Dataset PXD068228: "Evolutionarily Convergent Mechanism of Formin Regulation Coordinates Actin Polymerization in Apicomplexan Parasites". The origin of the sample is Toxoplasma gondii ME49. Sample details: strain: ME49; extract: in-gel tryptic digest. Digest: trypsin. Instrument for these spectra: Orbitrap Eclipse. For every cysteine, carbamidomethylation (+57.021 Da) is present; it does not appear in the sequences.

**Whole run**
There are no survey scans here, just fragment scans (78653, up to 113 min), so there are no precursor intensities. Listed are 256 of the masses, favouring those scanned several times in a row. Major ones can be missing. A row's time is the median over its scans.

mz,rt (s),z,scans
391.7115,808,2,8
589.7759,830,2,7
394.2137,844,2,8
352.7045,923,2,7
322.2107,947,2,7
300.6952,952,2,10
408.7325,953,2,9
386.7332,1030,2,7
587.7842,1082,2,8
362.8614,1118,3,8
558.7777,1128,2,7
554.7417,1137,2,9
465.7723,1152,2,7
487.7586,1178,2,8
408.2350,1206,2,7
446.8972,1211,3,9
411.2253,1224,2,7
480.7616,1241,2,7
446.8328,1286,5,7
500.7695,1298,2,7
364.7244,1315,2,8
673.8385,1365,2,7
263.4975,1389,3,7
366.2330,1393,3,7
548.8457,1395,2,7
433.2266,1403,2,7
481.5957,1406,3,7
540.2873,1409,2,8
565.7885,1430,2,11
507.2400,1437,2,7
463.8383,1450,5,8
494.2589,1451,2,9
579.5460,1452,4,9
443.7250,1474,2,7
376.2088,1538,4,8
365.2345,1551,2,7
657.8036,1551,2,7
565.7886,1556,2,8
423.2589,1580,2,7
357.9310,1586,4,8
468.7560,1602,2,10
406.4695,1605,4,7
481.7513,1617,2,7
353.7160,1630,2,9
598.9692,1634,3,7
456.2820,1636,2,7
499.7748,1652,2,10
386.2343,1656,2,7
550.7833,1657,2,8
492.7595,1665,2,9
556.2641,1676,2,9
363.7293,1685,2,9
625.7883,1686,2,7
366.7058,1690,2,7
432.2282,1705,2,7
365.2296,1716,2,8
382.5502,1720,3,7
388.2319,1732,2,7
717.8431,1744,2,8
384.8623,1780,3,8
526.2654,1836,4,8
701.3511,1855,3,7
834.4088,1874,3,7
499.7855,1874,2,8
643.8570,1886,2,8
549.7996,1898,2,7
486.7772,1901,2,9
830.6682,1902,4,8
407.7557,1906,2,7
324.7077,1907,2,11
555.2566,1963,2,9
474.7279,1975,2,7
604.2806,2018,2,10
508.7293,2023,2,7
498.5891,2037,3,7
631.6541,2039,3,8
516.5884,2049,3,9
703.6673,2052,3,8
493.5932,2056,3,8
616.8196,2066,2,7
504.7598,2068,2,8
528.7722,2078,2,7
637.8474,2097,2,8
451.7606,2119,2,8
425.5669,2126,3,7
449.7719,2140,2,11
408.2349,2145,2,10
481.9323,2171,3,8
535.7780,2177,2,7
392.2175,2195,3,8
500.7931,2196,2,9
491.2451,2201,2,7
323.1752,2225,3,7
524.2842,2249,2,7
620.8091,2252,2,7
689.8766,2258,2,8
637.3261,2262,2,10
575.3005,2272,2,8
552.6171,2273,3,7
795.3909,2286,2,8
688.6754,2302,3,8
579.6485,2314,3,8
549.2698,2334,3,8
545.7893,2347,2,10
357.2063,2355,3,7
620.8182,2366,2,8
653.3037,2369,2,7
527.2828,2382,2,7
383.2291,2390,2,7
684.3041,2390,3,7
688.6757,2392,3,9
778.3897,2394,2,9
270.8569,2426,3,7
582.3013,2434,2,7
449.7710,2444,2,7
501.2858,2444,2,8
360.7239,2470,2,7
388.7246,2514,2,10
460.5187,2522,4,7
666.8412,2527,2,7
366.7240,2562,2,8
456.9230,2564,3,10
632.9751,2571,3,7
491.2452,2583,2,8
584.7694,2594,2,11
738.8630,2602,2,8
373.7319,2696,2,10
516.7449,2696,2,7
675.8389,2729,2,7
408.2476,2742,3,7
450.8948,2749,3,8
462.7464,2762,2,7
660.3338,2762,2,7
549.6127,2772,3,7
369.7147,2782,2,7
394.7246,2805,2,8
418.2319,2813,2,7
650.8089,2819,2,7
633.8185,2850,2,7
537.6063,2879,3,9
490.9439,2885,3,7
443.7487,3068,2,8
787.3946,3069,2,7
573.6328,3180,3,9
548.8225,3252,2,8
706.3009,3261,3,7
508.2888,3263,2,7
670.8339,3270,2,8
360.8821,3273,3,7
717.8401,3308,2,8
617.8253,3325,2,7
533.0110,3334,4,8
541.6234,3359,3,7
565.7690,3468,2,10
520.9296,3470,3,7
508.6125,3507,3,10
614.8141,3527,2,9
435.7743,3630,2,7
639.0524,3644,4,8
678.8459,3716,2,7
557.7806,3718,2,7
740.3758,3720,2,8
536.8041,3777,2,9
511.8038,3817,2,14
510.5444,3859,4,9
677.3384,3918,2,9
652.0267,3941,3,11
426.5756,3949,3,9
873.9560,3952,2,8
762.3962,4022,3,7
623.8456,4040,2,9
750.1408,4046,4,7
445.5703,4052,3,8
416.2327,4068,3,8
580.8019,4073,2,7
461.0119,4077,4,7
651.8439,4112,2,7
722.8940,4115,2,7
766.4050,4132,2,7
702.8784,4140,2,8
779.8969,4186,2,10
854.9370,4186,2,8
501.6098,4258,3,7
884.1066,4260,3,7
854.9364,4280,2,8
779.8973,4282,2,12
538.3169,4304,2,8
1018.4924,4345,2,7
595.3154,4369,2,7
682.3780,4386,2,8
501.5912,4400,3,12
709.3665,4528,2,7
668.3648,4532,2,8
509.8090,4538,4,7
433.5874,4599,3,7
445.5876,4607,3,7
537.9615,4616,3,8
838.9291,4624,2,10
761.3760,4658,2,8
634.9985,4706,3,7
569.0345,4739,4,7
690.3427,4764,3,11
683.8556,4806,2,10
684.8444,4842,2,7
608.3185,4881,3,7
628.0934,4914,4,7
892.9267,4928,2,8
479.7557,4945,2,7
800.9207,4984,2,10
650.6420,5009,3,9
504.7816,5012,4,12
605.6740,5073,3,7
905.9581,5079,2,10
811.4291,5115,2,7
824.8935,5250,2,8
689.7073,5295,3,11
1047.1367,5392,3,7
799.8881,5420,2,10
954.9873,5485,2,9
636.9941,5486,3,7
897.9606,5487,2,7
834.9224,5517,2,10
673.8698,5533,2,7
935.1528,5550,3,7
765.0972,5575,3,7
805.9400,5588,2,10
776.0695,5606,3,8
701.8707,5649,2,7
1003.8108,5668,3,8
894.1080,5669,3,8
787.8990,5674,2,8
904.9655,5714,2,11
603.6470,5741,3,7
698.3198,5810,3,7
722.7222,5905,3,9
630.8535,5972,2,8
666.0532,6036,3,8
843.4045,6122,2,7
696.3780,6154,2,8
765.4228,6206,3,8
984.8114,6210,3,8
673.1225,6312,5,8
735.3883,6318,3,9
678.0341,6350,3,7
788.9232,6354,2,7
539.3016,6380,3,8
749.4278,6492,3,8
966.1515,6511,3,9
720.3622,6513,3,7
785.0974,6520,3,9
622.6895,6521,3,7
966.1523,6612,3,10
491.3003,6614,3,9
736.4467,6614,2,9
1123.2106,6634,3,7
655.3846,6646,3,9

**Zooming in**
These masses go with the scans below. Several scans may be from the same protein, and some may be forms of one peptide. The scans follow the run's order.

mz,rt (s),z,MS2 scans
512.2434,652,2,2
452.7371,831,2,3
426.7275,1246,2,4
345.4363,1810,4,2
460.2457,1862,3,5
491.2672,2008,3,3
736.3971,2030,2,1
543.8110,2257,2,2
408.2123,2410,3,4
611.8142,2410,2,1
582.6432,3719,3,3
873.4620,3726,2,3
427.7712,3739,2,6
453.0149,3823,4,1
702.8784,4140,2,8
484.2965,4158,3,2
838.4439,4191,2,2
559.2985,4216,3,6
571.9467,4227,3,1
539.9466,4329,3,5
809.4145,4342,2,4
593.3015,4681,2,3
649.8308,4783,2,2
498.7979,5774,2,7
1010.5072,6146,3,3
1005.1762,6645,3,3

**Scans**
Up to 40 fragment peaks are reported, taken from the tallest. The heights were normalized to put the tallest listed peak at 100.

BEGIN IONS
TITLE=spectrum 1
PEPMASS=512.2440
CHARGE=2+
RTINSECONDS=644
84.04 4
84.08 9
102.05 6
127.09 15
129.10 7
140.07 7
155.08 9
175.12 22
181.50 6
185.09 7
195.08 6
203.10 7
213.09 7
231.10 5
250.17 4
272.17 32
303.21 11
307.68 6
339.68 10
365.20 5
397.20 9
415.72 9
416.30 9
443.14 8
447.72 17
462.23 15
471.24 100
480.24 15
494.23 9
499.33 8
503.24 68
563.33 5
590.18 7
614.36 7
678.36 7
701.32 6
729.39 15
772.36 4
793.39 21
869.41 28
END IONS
Annotated peaks:
175.12 y1
303.21 y2
416.30 y3
563.33 y4
678.36 y5
339.68 y5++
793.39 y6
397.20 y6++
447.72 y7++
231.10 b2
499.33 y4-CH4SO
614.36 y5-CH4SO
307.68 y5-CH4SO++
729.39 y6-CH4SO
365.20 y6-CH4SO++
415.72 y7-CH4SO++
213.09 b2-H2O
443.14 b4-H2O
590.18 b5-H2O
102.05 a1
203.10 a2
480.24 p-CH4SO++
503.24 p-H2O++
84.04 E-H2O immonium
84.08 K-NH3 immonium
Candidate peptides: {"ETDDM[+15.9949]IKR": "firm, 99%"}
Protein: Rhoptry neck protein 2 (RON2, B6KV60)

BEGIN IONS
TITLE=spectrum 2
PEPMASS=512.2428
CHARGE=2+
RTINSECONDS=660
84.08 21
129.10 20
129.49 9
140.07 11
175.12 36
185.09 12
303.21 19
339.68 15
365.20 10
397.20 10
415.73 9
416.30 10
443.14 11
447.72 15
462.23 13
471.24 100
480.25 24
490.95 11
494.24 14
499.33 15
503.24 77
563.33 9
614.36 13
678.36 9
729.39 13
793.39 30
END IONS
Same precursor as scan 1 and at about the same time. The peaks in common include that scan's y2, y3, y4, y5, y5++, y6, y6++ and y7++.
Annotated peaks:
175.12 y1
303.21 y2
416.30 y3
563.33 y4
678.36 y5
339.68 y5++
793.39 y6
397.20 y6++
447.72 y7++
499.33 y4-CH4SO
729.39 y6-CH4SO
365.20 y6-CH4SO++
443.14 b4-H2O
480.25 p-CH4SO++
503.24 p-H2O++
84.08 K-NH3 immonium
Candidate peptides: {"ETDDM[+15.9949]IKR": "firm, 99%"}
Protein: Rhoptry neck protein 2 (RON2, B6KV60)

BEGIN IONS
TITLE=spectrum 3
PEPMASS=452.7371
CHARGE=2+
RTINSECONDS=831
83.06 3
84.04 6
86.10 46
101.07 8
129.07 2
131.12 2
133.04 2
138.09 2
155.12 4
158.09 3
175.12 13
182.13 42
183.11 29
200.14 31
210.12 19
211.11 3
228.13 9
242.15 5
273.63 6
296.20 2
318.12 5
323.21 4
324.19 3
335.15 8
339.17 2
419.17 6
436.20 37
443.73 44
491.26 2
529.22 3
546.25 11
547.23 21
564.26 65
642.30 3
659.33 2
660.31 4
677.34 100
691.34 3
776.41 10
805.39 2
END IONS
Annotated peaks:
175.12 y1
335.15 y2
436.20 y3
564.26 y4
677.34 y5
339.17 y5++
776.41 y6
228.13 b2
158.09 y1-NH3
318.12 y2-NH3
419.17 y3-NH3
546.25 y4-H2O
547.23 y4-NH3
273.63 y4-H2O++
659.33 y5-H2O
660.31 y5-NH3
210.12 b2-H2O
211.11 b2-NH3
323.21 b3-H2O
324.19 b3-NH3
101.07 a1
200.14 a2
443.73 p-H2O++
242.15 internal IQ
84.04 Q-NH3 immonium
86.10 L/I immonium
133.04 C(cam) immonium
Candidate peptides: {"QVIQTCR": "firm, 99%"}
Protein: Rhoptry neck protein 2 (RON2, B6KV60)

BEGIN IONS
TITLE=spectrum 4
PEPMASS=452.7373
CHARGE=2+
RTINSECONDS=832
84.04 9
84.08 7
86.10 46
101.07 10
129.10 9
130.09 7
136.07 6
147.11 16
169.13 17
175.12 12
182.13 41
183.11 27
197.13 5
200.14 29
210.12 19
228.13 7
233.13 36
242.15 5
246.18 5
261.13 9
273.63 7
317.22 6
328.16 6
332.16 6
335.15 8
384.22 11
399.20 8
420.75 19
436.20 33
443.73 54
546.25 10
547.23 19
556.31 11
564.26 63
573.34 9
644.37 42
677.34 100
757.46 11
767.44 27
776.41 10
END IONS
The same precursor as scan 3 and at about the same time. The peaks in common include scan 3's b2, y1, y2, y3, y4, y5 and y6.
Annotated peaks:
175.12 y1
335.15 y2
436.20 y3
564.26 y4
677.34 y5
776.41 y6
228.13 b2
546.25 y4-H2O
547.23 y4-NH3
273.63 y4-H2O++
210.12 b2-H2O
101.07 a1
200.14 a2
443.73 p-H2O++
242.15 internal IQ
84.04 Q-NH3 immonium
86.10 L/I immonium
Candidate peptides: {"QVIQTCR": "firm, 99%"}
Protein: Rhoptry neck protein 2 (RON2, B6KV60)

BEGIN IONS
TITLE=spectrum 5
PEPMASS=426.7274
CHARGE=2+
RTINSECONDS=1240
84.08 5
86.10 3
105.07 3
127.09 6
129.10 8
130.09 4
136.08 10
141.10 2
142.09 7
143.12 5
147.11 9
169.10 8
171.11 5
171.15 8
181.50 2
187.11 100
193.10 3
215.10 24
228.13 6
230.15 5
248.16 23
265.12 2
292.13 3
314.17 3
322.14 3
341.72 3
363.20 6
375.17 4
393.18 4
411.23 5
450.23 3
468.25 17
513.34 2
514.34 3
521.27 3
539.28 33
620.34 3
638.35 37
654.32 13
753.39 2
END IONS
Annotated peaks:
147.11 y1
248.16 y2
411.23 y3
468.25 y4
539.28 y5
638.35 y6
215.10 b2
314.17 b3
129.10 y1-H2O
130.09 y1-NH3
230.15 y2-H2O
450.23 y4-H2O
521.27 y5-H2O
620.34 y6-H2O
187.11 a2
143.12 internal VA-CO
171.11 internal VA
228.13 internal VAG
265.12 internal YT
292.13 internal AGY
322.14 internal GYT
393.18 internal AGYT
84.08 K-NH3 immonium
136.08 Y immonium
Candidate peptides: {"DVVAGYTK": "firm, 99%"}
Protein: Rhoptry neck protein 2 (RON2, B6KV60)

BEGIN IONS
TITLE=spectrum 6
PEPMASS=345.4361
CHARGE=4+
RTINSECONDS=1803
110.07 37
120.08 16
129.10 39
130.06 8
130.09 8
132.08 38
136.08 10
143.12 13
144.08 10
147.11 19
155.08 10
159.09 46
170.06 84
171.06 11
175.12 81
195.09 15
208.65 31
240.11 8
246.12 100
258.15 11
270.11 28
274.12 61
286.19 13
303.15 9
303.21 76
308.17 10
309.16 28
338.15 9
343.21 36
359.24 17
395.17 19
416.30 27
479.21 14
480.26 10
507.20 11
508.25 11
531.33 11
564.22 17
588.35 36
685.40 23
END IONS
Annotated peaks:
175.12 y1
303.21 y2
416.30 y3
208.65 y3++
531.33 y4
588.35 y5
685.40 y6
343.21 y6++
286.19 y2-NH3
270.11 internal PGD
308.17 internal HGI
338.15 internal AEH
395.17 internal AEHG
110.07 H immonium
159.09 W immonium
Candidate peptides: {"WAEHGIPGDIKR": "firm, 99%"}
Protein: Rhoptry neck protein 2 (RON2, B6KV60)

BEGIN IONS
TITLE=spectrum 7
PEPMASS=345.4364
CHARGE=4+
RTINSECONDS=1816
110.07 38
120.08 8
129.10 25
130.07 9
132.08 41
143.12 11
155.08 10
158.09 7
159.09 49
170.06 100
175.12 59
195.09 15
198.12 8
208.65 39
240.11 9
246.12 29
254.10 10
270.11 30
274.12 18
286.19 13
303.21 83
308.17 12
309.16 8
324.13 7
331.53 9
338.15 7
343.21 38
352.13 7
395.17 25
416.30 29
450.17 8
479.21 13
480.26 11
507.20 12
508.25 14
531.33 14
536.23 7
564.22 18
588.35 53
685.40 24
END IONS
Same precursor as scan 6 and at about the same time. Recurring here: scan 6's y1, y2, y3, y3++, y4, y5, y6 and y6++.
Annotated peaks:
175.12 y1
303.21 y2
416.30 y3
208.65 y3++
531.33 y4
588.35 y5
685.40 y6
343.21 y6++
331.53 y9+++
158.09 y1-NH3
286.19 y2-NH3
155.08 internal PG
195.09 internal HG
270.11 internal PGD
308.17 internal HGI
324.13 internal EHG
338.15 internal AEH
395.17 internal AEHG
110.07 H immonium
159.09 W immonium
Candidate peptides: {"WAEHGIPGDIKR": "firm, 99%"}
Protein: Rhoptry neck protein 2 (RON2, B6KV60)

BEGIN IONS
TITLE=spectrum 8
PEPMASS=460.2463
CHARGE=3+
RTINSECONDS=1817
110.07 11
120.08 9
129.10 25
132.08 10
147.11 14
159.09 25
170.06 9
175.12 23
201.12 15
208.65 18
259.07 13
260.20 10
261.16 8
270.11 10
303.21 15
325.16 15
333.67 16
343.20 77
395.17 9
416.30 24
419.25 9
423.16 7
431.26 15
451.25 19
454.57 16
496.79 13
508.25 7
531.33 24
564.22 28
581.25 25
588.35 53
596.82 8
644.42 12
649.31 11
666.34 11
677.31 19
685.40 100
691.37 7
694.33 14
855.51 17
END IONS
Same neutral mass as scan 7, at another charge and at about the same time. Recurring here: scan 7's y1, y2, y3, y3++, y4, y5, y6 and y6++.
Annotated peaks:
175.12 y1
303.21 y2
416.30 y3
208.65 y3++
531.33 y4
588.35 y5
685.40 y6
343.20 y6++
855.51 y8
496.79 y9++
596.82 y11++
581.25 b5
694.33 b6
419.25 y8-H2O++
666.34 a6
454.57 p-NH3+++
270.11 internal PGD
395.17 internal AEHG
110.07 H immonium
159.09 W immonium
Candidate peptides: {"WAEHGIPGDIKR": "firm, 99%"}
Protein: Rhoptry neck protein 2 (RON2, B6KV60)

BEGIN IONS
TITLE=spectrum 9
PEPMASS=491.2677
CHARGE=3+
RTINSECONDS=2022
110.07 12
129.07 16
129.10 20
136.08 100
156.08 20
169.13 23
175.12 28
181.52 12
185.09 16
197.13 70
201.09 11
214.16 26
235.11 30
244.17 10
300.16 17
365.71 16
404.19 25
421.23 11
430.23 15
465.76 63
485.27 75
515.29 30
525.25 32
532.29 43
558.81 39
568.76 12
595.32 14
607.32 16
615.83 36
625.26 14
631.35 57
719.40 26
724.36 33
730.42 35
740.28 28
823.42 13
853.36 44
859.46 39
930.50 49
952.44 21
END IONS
Annotated peaks:
175.12 y1
404.19 y3
532.29 y4
631.35 y5
730.42 y6
365.71 y6++
859.46 y7
430.23 y7++
930.50 y8
465.76 y8++
515.29 y9++
558.81 y10++
615.83 y11++
421.23 y7-H2O++
607.32 y11-NH3++
595.32 b6-H2O
724.36 b7-H2O
214.16 a2
485.27 p-H2O+++
201.09 internal AE
300.16 internal VAE
Candidate peptides: {"QINSVAEVVKNDR": "firm, 99%"}
Protein: Rhoptry neck protein 2 (RON2, B6KV60)

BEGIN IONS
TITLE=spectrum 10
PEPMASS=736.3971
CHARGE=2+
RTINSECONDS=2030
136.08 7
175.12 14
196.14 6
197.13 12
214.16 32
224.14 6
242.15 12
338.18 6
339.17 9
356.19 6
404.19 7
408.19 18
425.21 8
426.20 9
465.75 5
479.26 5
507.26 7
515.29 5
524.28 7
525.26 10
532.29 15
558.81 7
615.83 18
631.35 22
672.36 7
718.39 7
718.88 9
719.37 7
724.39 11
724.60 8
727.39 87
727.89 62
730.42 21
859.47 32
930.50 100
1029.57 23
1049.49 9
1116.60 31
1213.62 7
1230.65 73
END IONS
Same neutral mass as scan 9, at another charge and at about the same time. The peaks in common include scan 9's y5, y6, y7, y8, y8++, y9++, y10++ and y11++.
Annotated peaks:
175.12 y1
404.19 y3
532.29 y4
631.35 y5
730.42 y6
859.47 y7
930.50 y8
465.75 y8++
1029.57 y9
515.29 y9++
1116.60 y10
558.81 y10++
1230.65 y11
615.83 y11++
672.36 y12++
242.15 b2
356.19 b3
1213.62 y11-NH3
224.14 b2-H2O
338.18 b3-H2O
339.17 b3-NH3
425.21 b4-H2O
426.20 b4-NH3
524.28 b5-H2O
214.16 a2
727.39 p-H2O++
727.89 p-NH3++
Candidate peptides: {"QINSVAEVVKNDR": "firm, 99%"}
Protein: Rhoptry neck protein 2 (RON2, B6KV60)

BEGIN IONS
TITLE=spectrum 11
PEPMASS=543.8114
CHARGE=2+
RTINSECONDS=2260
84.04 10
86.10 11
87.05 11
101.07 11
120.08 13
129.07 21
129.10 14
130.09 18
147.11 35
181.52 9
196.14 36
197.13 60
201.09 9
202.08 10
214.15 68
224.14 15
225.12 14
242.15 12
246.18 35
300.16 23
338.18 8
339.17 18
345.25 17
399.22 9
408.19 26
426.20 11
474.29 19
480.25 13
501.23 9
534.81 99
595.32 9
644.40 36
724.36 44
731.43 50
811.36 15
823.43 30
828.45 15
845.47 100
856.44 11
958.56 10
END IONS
Relative to scan 10, this peptide measures about 385.17 Da lighter. Shared peaks include scan 10's b2. Shifted by that mass: that scan's y4 to 147.11 (y1 here), y5 to 246.18 (y2 here), y6 to 345.25 (y3 here), y7 to 474.29 (y4 here), y9 to 644.40 (y6 here).
Annotated peaks:
147.11 y1
246.18 y2
345.25 y3
474.29 y4
644.40 y6
731.43 y7
845.47 y8
958.56 y9
242.15 b2
129.10 y1-H2O
130.09 y1-NH3
828.45 y8-NH3
224.14 b2-H2O
225.12 b2-NH3
338.18 b3-H2O
339.17 b3-NH3
426.20 b4-NH3
595.32 b6-H2O
724.36 b7-H2O
823.43 b8-H2O
101.07 a1
214.15 a2
534.81 p-H2O++
201.09 internal AE
202.08 internal NS
300.16 internal VAE
399.22 internal VAEV
84.04 E-H2O immonium
86.10 L/I immonium
87.05 N immonium
Candidate peptides: {"QINSVAEVVK": "firm, 99%"}
Protein: Rhoptry neck protein 2 (RON2, B6KV60)

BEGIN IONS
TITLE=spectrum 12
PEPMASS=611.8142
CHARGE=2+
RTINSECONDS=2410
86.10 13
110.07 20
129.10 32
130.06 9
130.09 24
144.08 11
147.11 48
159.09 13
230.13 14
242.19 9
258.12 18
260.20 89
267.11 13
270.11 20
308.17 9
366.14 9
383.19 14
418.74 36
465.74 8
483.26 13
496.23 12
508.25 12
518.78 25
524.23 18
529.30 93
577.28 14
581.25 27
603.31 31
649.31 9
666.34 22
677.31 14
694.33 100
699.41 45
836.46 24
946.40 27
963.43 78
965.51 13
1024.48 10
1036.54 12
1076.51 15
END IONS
Against scan 6, this peptide measures about 156.10 Da lighter. Moved by the same mass: scan 6's y2 to 147.11 (y1 here), y3 to 260.20 (y2 here), y6 to 529.30 (y5 here).
Annotated peaks:
147.11 y1
260.20 y2
529.30 y5
699.41 y7
836.46 y8
418.74 y8++
965.51 y9
483.26 y9++
1036.54 y10
518.78 y10++
258.12 b2
524.23 b4
581.25 b5
694.33 b6
963.43 b9
1076.51 b10
129.10 y1-H2O
130.09 y1-NH3
242.19 y2-H2O
230.13 a2
496.23 a4
666.34 a6
603.31 p-NH3++
267.11 internal EH
270.11 internal PGD
308.17 internal HGI
383.19 internal IPGD
86.10 L/I immonium
110.07 H immonium
159.09 W immonium
Candidate peptides: {"WAEHGIPGDIK": "firm, 99%"}
Protein: Rhoptry neck protein 2 (RON2, B6KV60)

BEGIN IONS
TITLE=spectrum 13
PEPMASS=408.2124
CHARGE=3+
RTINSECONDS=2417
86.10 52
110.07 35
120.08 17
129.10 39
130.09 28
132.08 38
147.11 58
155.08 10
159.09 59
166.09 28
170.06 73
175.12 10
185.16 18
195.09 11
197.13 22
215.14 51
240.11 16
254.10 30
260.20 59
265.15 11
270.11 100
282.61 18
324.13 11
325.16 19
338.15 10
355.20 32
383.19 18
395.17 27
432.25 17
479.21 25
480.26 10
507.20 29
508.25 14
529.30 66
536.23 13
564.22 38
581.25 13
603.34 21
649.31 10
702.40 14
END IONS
The same neutral mass as scan 12, at another charge and at about the same time. Shared peaks include that scan's b5, y1, y2 and y5.
Annotated peaks:
147.11 y1
260.20 y2
432.25 y4
529.30 y5
265.15 y5++
581.25 b5
129.10 y1-H2O
130.09 y1-NH3
270.11 internal PGD
324.13 internal EHG
338.15 internal AEH
383.19 internal IPGD
395.17 internal AEHG
86.10 L/I immonium
110.07 H immonium
159.09 W immonium
Candidate peptides: {"WAEHGIPGDIK": "firm, 99%"}
Protein: Rhoptry neck protein 2 (RON2, B6KV60)

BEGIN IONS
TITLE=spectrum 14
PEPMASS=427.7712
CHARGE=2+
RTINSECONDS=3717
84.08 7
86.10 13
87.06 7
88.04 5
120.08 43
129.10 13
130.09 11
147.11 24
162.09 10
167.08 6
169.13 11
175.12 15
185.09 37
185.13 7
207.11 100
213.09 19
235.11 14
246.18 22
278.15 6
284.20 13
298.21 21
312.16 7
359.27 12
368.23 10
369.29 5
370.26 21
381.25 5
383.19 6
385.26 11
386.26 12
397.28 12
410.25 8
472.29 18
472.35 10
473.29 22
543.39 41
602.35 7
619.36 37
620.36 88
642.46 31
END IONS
Annotated peaks:
147.11 y1
246.18 y2
359.27 y3
472.35 y4
543.39 y5
642.46 y6
370.26 y7++
213.09 b2
312.16 b3
383.19 b4
129.10 y1-H2O
130.09 y1-NH3
88.04 a1
185.09 a2
284.20 internal VAL
298.21 internal ALL
381.25 internal PVAL
397.28 internal VALL
84.08 K-NH3 immonium
86.10 L/I immonium
Candidate peptides: {"DPVALLVK": "firm, 99%"}
Protein: Rhoptry neck protein 2 (RON2, B6KV60)

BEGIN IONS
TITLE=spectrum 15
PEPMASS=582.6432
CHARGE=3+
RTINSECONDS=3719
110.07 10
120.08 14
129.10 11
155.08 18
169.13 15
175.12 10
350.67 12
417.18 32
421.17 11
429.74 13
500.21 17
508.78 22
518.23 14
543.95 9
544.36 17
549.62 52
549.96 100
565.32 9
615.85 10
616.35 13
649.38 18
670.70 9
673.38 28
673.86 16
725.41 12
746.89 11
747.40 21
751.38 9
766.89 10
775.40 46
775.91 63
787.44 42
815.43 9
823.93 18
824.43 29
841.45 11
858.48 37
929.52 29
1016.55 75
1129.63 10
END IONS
Annotated peaks:
544.36 y4
787.44 y6
858.48 y7
429.74 y7++
929.52 y8
1016.55 y9
508.78 y9++
1129.63 y10
565.32 y10++
615.85 y11++
746.89 y13++
775.40 y14++
823.93 y15++
549.62 y15+++
129.10 y1-H2O
841.45 y7-NH3
766.89 y14-NH3++
169.13 a2
155.08 internal PG
417.18 internal PGFD
421.17 internal GFDT
518.23 internal PGFDT
120.08 F immonium
549.96 y15+++ isotope
616.35 y11++ isotope
775.91 y14++ isotope
824.43 y15++ isotope
Candidate peptides: {"VPGFDTISAANEQLRK": "firm, 99%"}
Protein: Rhoptry neck protein 2 (RON2, B6KV60)

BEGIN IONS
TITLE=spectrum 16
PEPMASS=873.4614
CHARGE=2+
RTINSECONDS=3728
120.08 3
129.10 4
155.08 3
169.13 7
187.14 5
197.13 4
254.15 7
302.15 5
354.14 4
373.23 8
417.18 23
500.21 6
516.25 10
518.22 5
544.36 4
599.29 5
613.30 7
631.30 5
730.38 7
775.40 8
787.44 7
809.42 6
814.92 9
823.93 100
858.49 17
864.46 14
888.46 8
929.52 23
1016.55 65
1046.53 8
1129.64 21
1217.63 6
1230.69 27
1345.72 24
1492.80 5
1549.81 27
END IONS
The same neutral mass as scan 15, at another charge and at about the same time. The peaks in common include that scan's y4, y6, y7, y8, y9, y10, y14++ and y15++.
Annotated peaks:
544.36 y4
787.44 y6
858.49 y7
929.52 y8
1016.55 y9
1129.64 y10
1230.69 y11
1345.72 y12
1492.80 y13
1549.81 y14
775.40 y14++
823.93 y15++
197.13 b2
254.15 b3
516.25 b5
730.38 b7
888.46 b9
129.10 y1-H2O
814.92 y15-H2O++
599.29 b6-H2O
169.13 a2
864.46 p-H2O++
155.08 internal PG
302.15 internal PGF
417.18 internal PGFD
120.08 F immonium
Candidate peptides: {"VPGFDTISAANEQLRK": "firm, 99%"}
Protein: Rhoptry neck protein 2 (RON2, B6KV60)

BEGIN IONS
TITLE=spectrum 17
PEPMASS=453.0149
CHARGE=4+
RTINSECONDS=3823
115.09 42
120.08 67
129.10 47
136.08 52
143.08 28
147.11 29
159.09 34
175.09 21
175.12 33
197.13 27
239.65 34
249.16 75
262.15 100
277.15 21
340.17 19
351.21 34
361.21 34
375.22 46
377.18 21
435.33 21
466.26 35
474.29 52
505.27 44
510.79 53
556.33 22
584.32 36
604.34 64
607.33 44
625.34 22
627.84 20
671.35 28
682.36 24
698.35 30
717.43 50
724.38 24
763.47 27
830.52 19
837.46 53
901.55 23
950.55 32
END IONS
Annotated peaks:
175.12 y1
262.15 y2
377.18 y3
505.27 y4
604.34 y5
717.43 y6
830.52 y7
901.55 y8
556.33 y15+++
143.08 b2
115.09 a2
Candidate peptides: {"AALNARDPVALLVKDSR": "firm, 99%"}
Protein: Rhoptry neck protein 2 (RON2, B6KV60)

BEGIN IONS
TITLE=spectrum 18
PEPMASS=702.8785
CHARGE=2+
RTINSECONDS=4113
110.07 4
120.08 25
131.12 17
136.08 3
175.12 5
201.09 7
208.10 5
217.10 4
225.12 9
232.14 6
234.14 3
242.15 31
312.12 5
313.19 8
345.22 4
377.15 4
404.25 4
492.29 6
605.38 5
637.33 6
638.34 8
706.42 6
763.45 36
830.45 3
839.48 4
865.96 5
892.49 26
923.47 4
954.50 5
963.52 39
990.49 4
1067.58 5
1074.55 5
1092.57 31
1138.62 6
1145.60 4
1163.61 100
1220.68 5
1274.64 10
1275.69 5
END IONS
Annotated peaks:
175.12 y1
232.14 y2
345.22 y3
492.29 y4
605.38 y5
706.42 y6
763.45 y7
892.49 y8
963.52 y9
1092.57 y10
1163.61 y11
242.15 b2
313.19 b3
1074.55 y10-H2O
1145.60 y11-H2O
1274.64 y12-NH3
637.33 y12-H2O++
225.12 b2-NH3
201.09 internal AE
120.08 F immonium
Candidate peptides: {"LQAEAEGTIFLGR": "firm, 99%"}
Protein: Rhoptry neck protein 2 (RON2, B6KV60)
Another precursor seems to contribute: FNDAGLDVHAIDLQGHGLSK, 3+, precursor 703.02. Ions: y2 234.14, b3 377.15, y4 404.25, y9 954.50, y10 1067.58, y11 1138.62

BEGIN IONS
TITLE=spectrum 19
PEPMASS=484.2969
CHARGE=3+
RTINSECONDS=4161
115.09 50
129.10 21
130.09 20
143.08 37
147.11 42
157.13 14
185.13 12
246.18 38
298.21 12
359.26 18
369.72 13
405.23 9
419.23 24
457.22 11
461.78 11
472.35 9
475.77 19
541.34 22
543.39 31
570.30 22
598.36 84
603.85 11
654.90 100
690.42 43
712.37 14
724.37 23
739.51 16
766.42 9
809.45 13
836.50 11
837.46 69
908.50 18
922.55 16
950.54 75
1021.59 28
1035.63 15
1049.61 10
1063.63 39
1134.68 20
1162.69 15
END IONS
Against scan 17, this peptide measures about 358.16 Da lighter. Shared peaks include scan 17's b2. Moved by the same mass: that scan's y4 to 147.11 (y1 here), y5 to 246.18 (y2 here), y6 to 359.26 (y3 here), y7 to 472.35 (y4 here), y8 to 543.39 (y5 here).
Annotated peaks:
147.11 y1
246.18 y2
359.26 y3
472.35 y4
543.39 y5
739.51 y7
541.34 y10++
598.36 y11++
654.90 y12++
690.42 y13++
143.08 b2
712.37 b7
908.50 b9
129.10 y1-H2O
130.09 y1-NH3
115.09 a2
157.13 internal AL-CO
185.13 internal AL
298.21 internal ALL
457.22 internal NARD
Candidate peptides: {"AALNARDPVALLVK": "firm, 99%"}
Protein: Rhoptry neck protein 2 (RON2, B6KV60)

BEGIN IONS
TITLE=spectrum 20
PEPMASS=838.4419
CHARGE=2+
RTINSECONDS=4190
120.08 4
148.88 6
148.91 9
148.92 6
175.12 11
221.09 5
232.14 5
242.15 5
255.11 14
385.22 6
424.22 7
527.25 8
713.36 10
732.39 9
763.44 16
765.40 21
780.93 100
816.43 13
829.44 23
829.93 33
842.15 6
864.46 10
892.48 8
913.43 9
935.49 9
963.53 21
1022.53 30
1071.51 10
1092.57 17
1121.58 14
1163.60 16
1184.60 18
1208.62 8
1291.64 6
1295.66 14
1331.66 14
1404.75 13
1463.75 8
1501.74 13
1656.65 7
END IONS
Relative to scan 18, the neutral mass is about 271.13 Da heavier. The peaks in common include scan 18's y1, y2, y7, y8, y9, y10 and y11.
Annotated peaks:
175.12 y1
232.14 y2
763.44 y7
892.48 y8
963.53 y9
1092.57 y10
1163.60 y11
1404.75 y13
780.93 y14++
385.22 b3
713.36 b6
913.43 b8
1071.51 b10
1184.60 b11
1331.66 b12
1501.74 b14
255.11 b2-NH3
527.25 b10-H2O++
829.44 p-H2O++
829.93 p-NH3++
242.15 internal LQ
120.08 F immonium
Candidate peptides: {"DRLQAEAEGTIFLGR": "firm, 99%"}
Protein: Rhoptry neck protein 2 (RON2, B6KV60)
Another precursor seems to contribute: VLPASSVSAVSSTAPFR, 2+, precursor 838.46. Ions: y8 864.46, y10 1022.53, y12 1208.62, y13 1295.66, y15 1463.75

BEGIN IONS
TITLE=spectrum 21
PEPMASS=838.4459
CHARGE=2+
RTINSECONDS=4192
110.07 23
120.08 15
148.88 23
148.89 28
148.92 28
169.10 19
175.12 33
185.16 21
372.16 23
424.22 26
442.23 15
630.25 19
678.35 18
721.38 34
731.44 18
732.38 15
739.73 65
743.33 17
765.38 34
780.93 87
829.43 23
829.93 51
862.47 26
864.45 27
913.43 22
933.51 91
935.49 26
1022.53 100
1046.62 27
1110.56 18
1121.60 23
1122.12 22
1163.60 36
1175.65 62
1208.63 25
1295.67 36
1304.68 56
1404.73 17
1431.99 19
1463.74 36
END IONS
The same precursor as scan 20 and at about the same time. The peaks in common include that scan's b8, y1, y11, y13 and y14++.
Annotated peaks:
175.12 y1
1163.60 y11
1404.73 y13
780.93 y14++
913.43 b8
829.43 p-H2O++
829.93 p-NH3++
120.08 F immonium
Candidate peptides: {"DRLQAEAEGTIFLGR": "good, 90%"}
Protein: Rhoptry neck protein 2 (RON2, B6KV60)
Another precursor seems to contribute: VLPASSVSAVSSTAPFR, 2+, precursor 838.46. Ions: y6 678.35, y7 765.38, y8 864.45, y9 935.49, y10 1022.53, y15 1463.74

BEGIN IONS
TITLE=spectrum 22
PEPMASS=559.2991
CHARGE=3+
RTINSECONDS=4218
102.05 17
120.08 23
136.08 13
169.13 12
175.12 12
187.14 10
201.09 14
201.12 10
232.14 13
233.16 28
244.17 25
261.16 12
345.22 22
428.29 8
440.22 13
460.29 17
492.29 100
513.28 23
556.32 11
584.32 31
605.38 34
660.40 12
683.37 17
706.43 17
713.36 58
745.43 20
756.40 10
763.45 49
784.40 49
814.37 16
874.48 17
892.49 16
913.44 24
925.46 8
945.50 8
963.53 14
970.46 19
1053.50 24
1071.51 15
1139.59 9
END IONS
Same neutral mass as scan 20, in a different charge state and at about the same time. Shared peaks include that scan's b6, b8, b10, y1, y2, y7, y8 and y9.
Annotated peaks:
175.12 y1
232.14 y2
345.22 y3
492.29 y4
605.38 y5
706.43 y6
763.45 y7
892.49 y8
963.53 y9
513.28 b4
584.32 b5
713.36 b6
784.40 b7
913.44 b8
970.46 b9
1071.51 b10
745.43 y7-H2O
874.48 y8-H2O
1053.50 b10-H2O
556.32 a5
756.40 a7
201.09 internal AE
233.16 internal IF-CO
261.16 internal IF
102.05 E immonium
120.08 F immonium
Candidate peptides: {"DRLQAEAEGTIFLGR": "firm, 99%"}
Protein: Rhoptry neck protein 2 (RON2, B6KV60)

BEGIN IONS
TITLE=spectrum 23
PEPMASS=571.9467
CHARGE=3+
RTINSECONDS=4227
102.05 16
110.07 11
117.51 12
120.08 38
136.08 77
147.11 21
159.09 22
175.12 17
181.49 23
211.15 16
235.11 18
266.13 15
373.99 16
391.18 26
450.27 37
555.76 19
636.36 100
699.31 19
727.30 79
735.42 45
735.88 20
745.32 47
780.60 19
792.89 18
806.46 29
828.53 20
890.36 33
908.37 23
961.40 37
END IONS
Annotated peaks:
147.11 y1
450.27 y4
636.36 y5
735.42 y6
806.46 y7
735.88 y12++
792.89 y13++
745.32 b6
908.37 b7
727.30 b6-H2O
890.36 b7-H2O
961.40 b8-H2O
102.05 a1
235.11 internal YA
391.18 internal WFG
120.08 F immonium
136.08 Y immonium
159.09 W immonium
Candidate peptides: {"ENERSEYAVWFGVK": "firm, 99%"}
Protein: Rhoptry neck protein 2 (RON2, B6KV60)

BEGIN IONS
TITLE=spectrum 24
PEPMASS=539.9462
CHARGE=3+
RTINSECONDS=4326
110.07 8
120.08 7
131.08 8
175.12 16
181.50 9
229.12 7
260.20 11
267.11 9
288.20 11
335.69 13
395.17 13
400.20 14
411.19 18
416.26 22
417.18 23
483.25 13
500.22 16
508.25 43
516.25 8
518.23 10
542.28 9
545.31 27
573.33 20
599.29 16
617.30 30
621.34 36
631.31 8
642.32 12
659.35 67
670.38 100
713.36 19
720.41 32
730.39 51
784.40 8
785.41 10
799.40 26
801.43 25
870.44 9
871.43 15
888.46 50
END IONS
Against scan 15, the neutral mass is about 128.09 Da lighter. Shifted by that mass: that scan's y4 to 416.26 (y3 here), y6 to 659.35 (y5 here), y8 to 801.43 (y7 here).
Annotated peaks:
175.12 y1
288.20 y2
416.26 y3
545.31 y4
659.35 y5
801.43 y7
516.25 b5
617.30 b6
730.39 b7
888.46 b9
642.32 y5-NH3
713.36 y6-NH3
784.40 y7-NH3
871.43 y8-NH3
599.29 b6-H2O
799.40 b8-H2O
870.44 b9-H2O
417.18 internal PGFD
518.23 internal PGFDT
631.31 internal PGFDTI
120.08 F immonium
Candidate peptides: {"VPGFDTISAANEQLR": "firm, 99%"}
Protein: Rhoptry neck protein 2 (RON2, B6KV60)

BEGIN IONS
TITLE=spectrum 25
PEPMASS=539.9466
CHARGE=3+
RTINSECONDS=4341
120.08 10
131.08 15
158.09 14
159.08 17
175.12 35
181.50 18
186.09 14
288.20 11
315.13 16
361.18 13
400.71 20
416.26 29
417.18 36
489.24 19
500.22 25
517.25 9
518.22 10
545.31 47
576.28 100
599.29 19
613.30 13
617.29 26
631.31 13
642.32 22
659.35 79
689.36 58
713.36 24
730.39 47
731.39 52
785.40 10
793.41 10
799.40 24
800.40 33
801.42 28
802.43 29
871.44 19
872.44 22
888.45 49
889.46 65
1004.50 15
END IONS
Same precursor as scan 24 and at about the same time. Shared peaks include that scan's b7, b9, y1, y2, y3, y4, y5 and y7.
Annotated peaks:
175.12 y1
288.20 y2
416.26 y3
545.31 y4
659.35 y5
801.42 y7
617.29 b6
730.39 b7
888.45 b9
158.09 y1-NH3
642.32 y5-NH3
713.36 y6-NH3
871.44 y8-NH3
599.29 b6-H2O
799.40 b8-H2O
131.08 internal SA-CO
159.08 internal SA
186.09 internal AN
315.13 internal ANE
417.18 internal PGFD
518.22 internal PGFDT
631.31 internal PGFDTI
120.08 F immonium
Candidate peptides: {"VPGFDTISAANEQLR": "firm, 99%"}
Protein: Rhoptry neck protein 2 (RON2, B6KV60)

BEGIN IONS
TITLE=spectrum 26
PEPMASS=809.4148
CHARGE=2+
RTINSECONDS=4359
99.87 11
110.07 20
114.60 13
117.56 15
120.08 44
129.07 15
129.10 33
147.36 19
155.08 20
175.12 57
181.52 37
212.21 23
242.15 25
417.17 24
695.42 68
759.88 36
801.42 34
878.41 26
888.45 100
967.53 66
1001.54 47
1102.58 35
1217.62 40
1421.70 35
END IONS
The same neutral mass as scan 24, in a different charge state. Shared peaks include that scan's b9, y1 and y7.
Annotated peaks:
175.12 y1
801.42 y7
1001.54 y9
1102.58 y10
1217.62 y11
1421.70 y13
759.88 y14++
888.45 b9
155.08 internal PG
242.15 internal QL
120.08 F immonium
Candidate peptides: {"VPGFDTISAANEQLR": "firm, 99%"}
Protein: Rhoptry neck protein 2 (RON2, B6KV60)

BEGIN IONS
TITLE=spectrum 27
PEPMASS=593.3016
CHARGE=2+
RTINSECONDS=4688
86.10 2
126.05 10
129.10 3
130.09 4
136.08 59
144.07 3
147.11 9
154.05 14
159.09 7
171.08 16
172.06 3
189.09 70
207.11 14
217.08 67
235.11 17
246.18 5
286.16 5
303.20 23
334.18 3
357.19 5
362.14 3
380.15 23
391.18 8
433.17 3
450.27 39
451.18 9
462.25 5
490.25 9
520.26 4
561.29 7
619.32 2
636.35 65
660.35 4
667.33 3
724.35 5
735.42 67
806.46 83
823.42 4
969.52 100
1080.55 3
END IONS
Relative to scan 23, the neutral mass is about 528.23 Da lighter. The peaks in common include scan 23's y1, y4, y5, y6 and y7. Moved by the same mass: scan 23's b6 to 217.08 (b2 here), b7 to 380.15 (b3 here).
Annotated peaks:
147.11 y1
246.18 y2
303.20 y3
450.27 y4
636.35 y5
735.42 y6
806.46 y7
969.52 y8
217.08 b2
380.15 b3
451.18 b4
129.10 y1-H2O
130.09 y1-NH3
619.32 y5-NH3
1080.55 y9-H2O
362.14 b3-H2O
433.17 b4-H2O
189.09 a2
207.11 internal YA-CO
235.11 internal YA
286.16 internal VW
334.18 internal YAV
357.19 internal AVW
391.18 internal WFG
490.25 internal VWFG
520.26 internal YAVW
136.08 Y immonium
159.09 W immonium
Candidate peptides: {"SEYAVWFGVK": "firm, 99%"}
Protein: Rhoptry neck protein 2 (RON2, B6KV60)

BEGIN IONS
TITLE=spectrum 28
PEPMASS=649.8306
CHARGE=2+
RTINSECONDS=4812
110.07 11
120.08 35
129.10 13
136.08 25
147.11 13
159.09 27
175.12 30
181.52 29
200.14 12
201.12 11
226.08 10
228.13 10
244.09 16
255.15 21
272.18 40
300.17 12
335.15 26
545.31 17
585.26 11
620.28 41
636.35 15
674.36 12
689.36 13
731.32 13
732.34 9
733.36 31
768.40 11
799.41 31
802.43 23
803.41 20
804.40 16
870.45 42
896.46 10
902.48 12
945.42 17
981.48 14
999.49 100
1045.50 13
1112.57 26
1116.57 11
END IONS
Annotated peaks:
175.12 y1
636.35 y5
799.41 y6
870.45 y7
999.49 y8
1112.57 y9
300.17 b2
981.48 y8-H2O
272.18 a2
136.08 Y immonium
159.09 W immonium
Candidate peptides: {"WLEAYNAYLR": "firm, 99%"}
Protein: Rhoptry neck protein 2 (RON2, B6KV60)

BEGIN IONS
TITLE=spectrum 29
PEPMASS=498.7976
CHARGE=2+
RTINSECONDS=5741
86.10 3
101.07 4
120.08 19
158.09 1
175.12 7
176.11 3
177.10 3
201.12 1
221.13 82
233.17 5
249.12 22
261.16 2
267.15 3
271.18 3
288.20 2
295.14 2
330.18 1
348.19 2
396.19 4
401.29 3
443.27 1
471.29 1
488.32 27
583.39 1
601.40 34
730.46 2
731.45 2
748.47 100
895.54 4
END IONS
Annotated peaks:
175.12 y1
288.20 y2
401.29 y3
488.32 y4
601.40 y5
748.47 y6
895.54 y7
249.12 b2
396.19 b3
158.09 y1-NH3
271.18 y2-NH3
471.29 y4-NH3
583.39 y5-H2O
730.46 y6-H2O
731.45 y6-NH3
221.13 a2
201.12 internal LS
233.17 internal FL-CO
261.16 internal FL
267.15 internal FF-CO
295.14 internal FF
330.18 internal FLS-H2O
348.19 internal FLS
86.10 L/I immonium
120.08 F immonium
Candidate peptides: {"TFFLSLLR": "firm, 99%"}
Protein: Rhoptry neck protein 2 (RON2, B6KV60)

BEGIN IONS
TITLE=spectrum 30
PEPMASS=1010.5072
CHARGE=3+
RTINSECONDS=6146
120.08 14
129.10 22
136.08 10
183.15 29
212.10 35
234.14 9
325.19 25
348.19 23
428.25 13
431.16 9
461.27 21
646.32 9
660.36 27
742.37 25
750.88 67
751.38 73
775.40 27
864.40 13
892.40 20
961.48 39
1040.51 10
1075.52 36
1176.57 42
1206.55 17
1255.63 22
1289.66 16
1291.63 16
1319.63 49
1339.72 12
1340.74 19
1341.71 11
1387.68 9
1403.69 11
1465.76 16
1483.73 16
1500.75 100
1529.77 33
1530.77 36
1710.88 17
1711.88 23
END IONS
Annotated peaks:
234.14 y2
348.19 y3
461.27 y4
660.36 y6
775.40 y7
961.48 y8
1075.52 y9
1176.57 y10
1289.66 y11
1403.69 y12
1500.75 y13
750.88 y13++
1710.88 y15
428.25 b4
1206.55 b12
1319.63 b13
1529.77 b15
129.10 y1-H2O
1483.73 y13-NH3
742.37 y13-NH3++
1255.63 b13-CH4SO
1465.76 b15-CH4SO
212.10 internal PN
325.19 internal IPN
431.16 internal PEGM[+15.9949]
120.08 F immonium
751.38 y13++ isotope
1530.77 b15 isotope
1711.88 y15 isotope
Candidate peptides: {"GEKLPEGM[+15.9949]SFGGIPIPNLTNWDAQLNSK": "firm, 99%"}
Protein: Rhoptry neck protein 2 (RON2, B6KV60)

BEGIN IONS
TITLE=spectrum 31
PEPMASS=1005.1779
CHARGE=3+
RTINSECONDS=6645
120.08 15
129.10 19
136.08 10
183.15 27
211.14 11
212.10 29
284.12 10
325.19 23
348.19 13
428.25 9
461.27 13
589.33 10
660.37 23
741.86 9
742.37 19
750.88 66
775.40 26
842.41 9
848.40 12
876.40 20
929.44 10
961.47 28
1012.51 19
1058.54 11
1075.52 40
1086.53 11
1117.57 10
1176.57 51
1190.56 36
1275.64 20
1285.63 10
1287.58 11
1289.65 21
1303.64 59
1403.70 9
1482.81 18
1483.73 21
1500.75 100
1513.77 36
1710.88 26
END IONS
Relative to scan 30, this peptide measures about 15.99 Da lighter. The peaks in common include scan 30's y8, y9, y10, y11, y12, y13, y13++ and y15. Shifted by that mass: that scan's b12 to 1190.56, b13 to 1303.64, b15 to 1513.77.
Annotated peaks:
348.19 y3
461.27 y4
589.33 y5
660.37 y6
775.40 y7
961.47 y8
1075.52 y9
1176.57 y10
1289.65 y11
1403.70 y12
1500.75 y13
750.88 y13++
1710.88 y15
428.25 b4
842.41 b8
929.44 b9
1190.56 b12
1303.64 b13
1513.77 b15
129.10 y1-H2O
1483.73 y13-NH3
741.86 y13-H2O++
742.37 y13-NH3++
1285.63 b13-H2O
1275.64 a13
183.15 internal LP-CO
211.14 internal LP
212.10 internal PN
284.12 internal PEG
325.19 internal IPN
120.08 F immonium
Candidate peptides: {"GEKLPEGMSFGGIPIPNLTNWDAQLNSK": "firm, 99%"}
Protein: Rhoptry neck protein 2 (RON2, B6KV60)

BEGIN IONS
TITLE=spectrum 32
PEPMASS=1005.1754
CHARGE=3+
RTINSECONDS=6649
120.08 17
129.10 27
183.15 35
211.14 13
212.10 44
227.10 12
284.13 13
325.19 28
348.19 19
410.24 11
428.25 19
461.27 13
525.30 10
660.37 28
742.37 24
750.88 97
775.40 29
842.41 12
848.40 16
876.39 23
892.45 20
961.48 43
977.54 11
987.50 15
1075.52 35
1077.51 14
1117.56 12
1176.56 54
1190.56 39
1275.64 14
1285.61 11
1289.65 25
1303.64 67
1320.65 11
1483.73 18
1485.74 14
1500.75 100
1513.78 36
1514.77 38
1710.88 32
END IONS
The same precursor as scan 31 and at about the same time. The peaks in common include scan 31's y7, y8, y9, y10, y11, y13, y13++ and y15.
Annotated peaks:
348.19 y3
461.27 y4
660.37 y6
775.40 y7
961.48 y8
1075.52 y9
1176.56 y10
1289.65 y11
1500.75 y13
750.88 y13++
1710.88 y15
428.25 b4
525.30 b5
842.41 b8
1190.56 b12
1303.64 b13
1513.78 b15
129.10 y1-H2O
1483.73 y13-NH3
742.37 y13-NH3++
410.24 b4-H2O
1275.64 a13
183.15 internal LP-CO
211.14 internal LP
212.10 internal PN
227.10 internal PE
284.13 internal PEG
325.19 internal IPN
120.08 F immonium
1514.77 b15 isotope
Candidate peptides: {"GEKLPEGMSFGGIPIPNLTNWDAQLNSK": "firm, 99%"}
Protein: Rhoptry neck protein 2 (RON2, B6KV60)

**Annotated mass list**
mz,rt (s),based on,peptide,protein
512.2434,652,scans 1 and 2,ETDDM[+15.9949]IKR,RON2
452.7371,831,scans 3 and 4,QVIQTCR,RON2
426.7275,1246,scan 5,DVVAGYTK,RON2
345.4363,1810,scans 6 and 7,WAEHGIPGDIKR,RON2
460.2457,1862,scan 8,WAEHGIPGDIKR,RON2
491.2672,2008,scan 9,QINSVAEVVKNDR,RON2
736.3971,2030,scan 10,QINSVAEVVKNDR,RON2
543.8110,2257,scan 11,QINSVAEVVK,RON2
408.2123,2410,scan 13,WAEHGIPGDIK,RON2
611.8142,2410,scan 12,WAEHGIPGDIK,RON2
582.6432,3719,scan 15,VPGFDTISAANEQLRK,RON2
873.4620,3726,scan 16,VPGFDTISAANEQLRK,RON2
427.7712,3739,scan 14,DPVALLVK,RON2
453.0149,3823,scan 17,AALNARDPVALLVKDSR,RON2
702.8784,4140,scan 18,LQAEAEGTIFLGR,RON2
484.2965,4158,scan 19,AALNARDPVALLVK,RON2
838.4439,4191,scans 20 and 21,DRLQAEAEGTIFLGR,RON2
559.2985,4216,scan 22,DRLQAEAEGTIFLGR,RON2
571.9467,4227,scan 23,ENERSEYAVWFGVK,RON2
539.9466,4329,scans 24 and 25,VPGFDTISAANEQLR,RON2
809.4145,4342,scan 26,VPGFDTISAANEQLR,RON2
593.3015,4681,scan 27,SEYAVWFGVK,RON2
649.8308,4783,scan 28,WLEAYNAYLR,RON2
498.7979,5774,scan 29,TFFLSLLR,RON2
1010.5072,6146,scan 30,GEKLPEGM[+15.9949]SFGGIPIPNLTNWDAQLNSK,RON2
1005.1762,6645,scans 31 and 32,GEKLPEGMSFGGIPIPNLTNWDAQLNSK,RON2

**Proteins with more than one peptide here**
- Scans 1, 2, 3, 4, 5, 6, 7, 8, 9, 10, 11, 12, 13, 14, 15, 16, 17, 18, 19, 20, 21, 22, 23, 24, 25, 26, 27, 28, 29, 30, 31 and 32: 19 peptides of Rhoptry neck protein 2 (RON2, B6KV60). These scans cover residues 902-921, 926-963, 969-1000, 1021-1042, 1047-1066, 1081-1088 and 1093-1108 of its 1479 residues.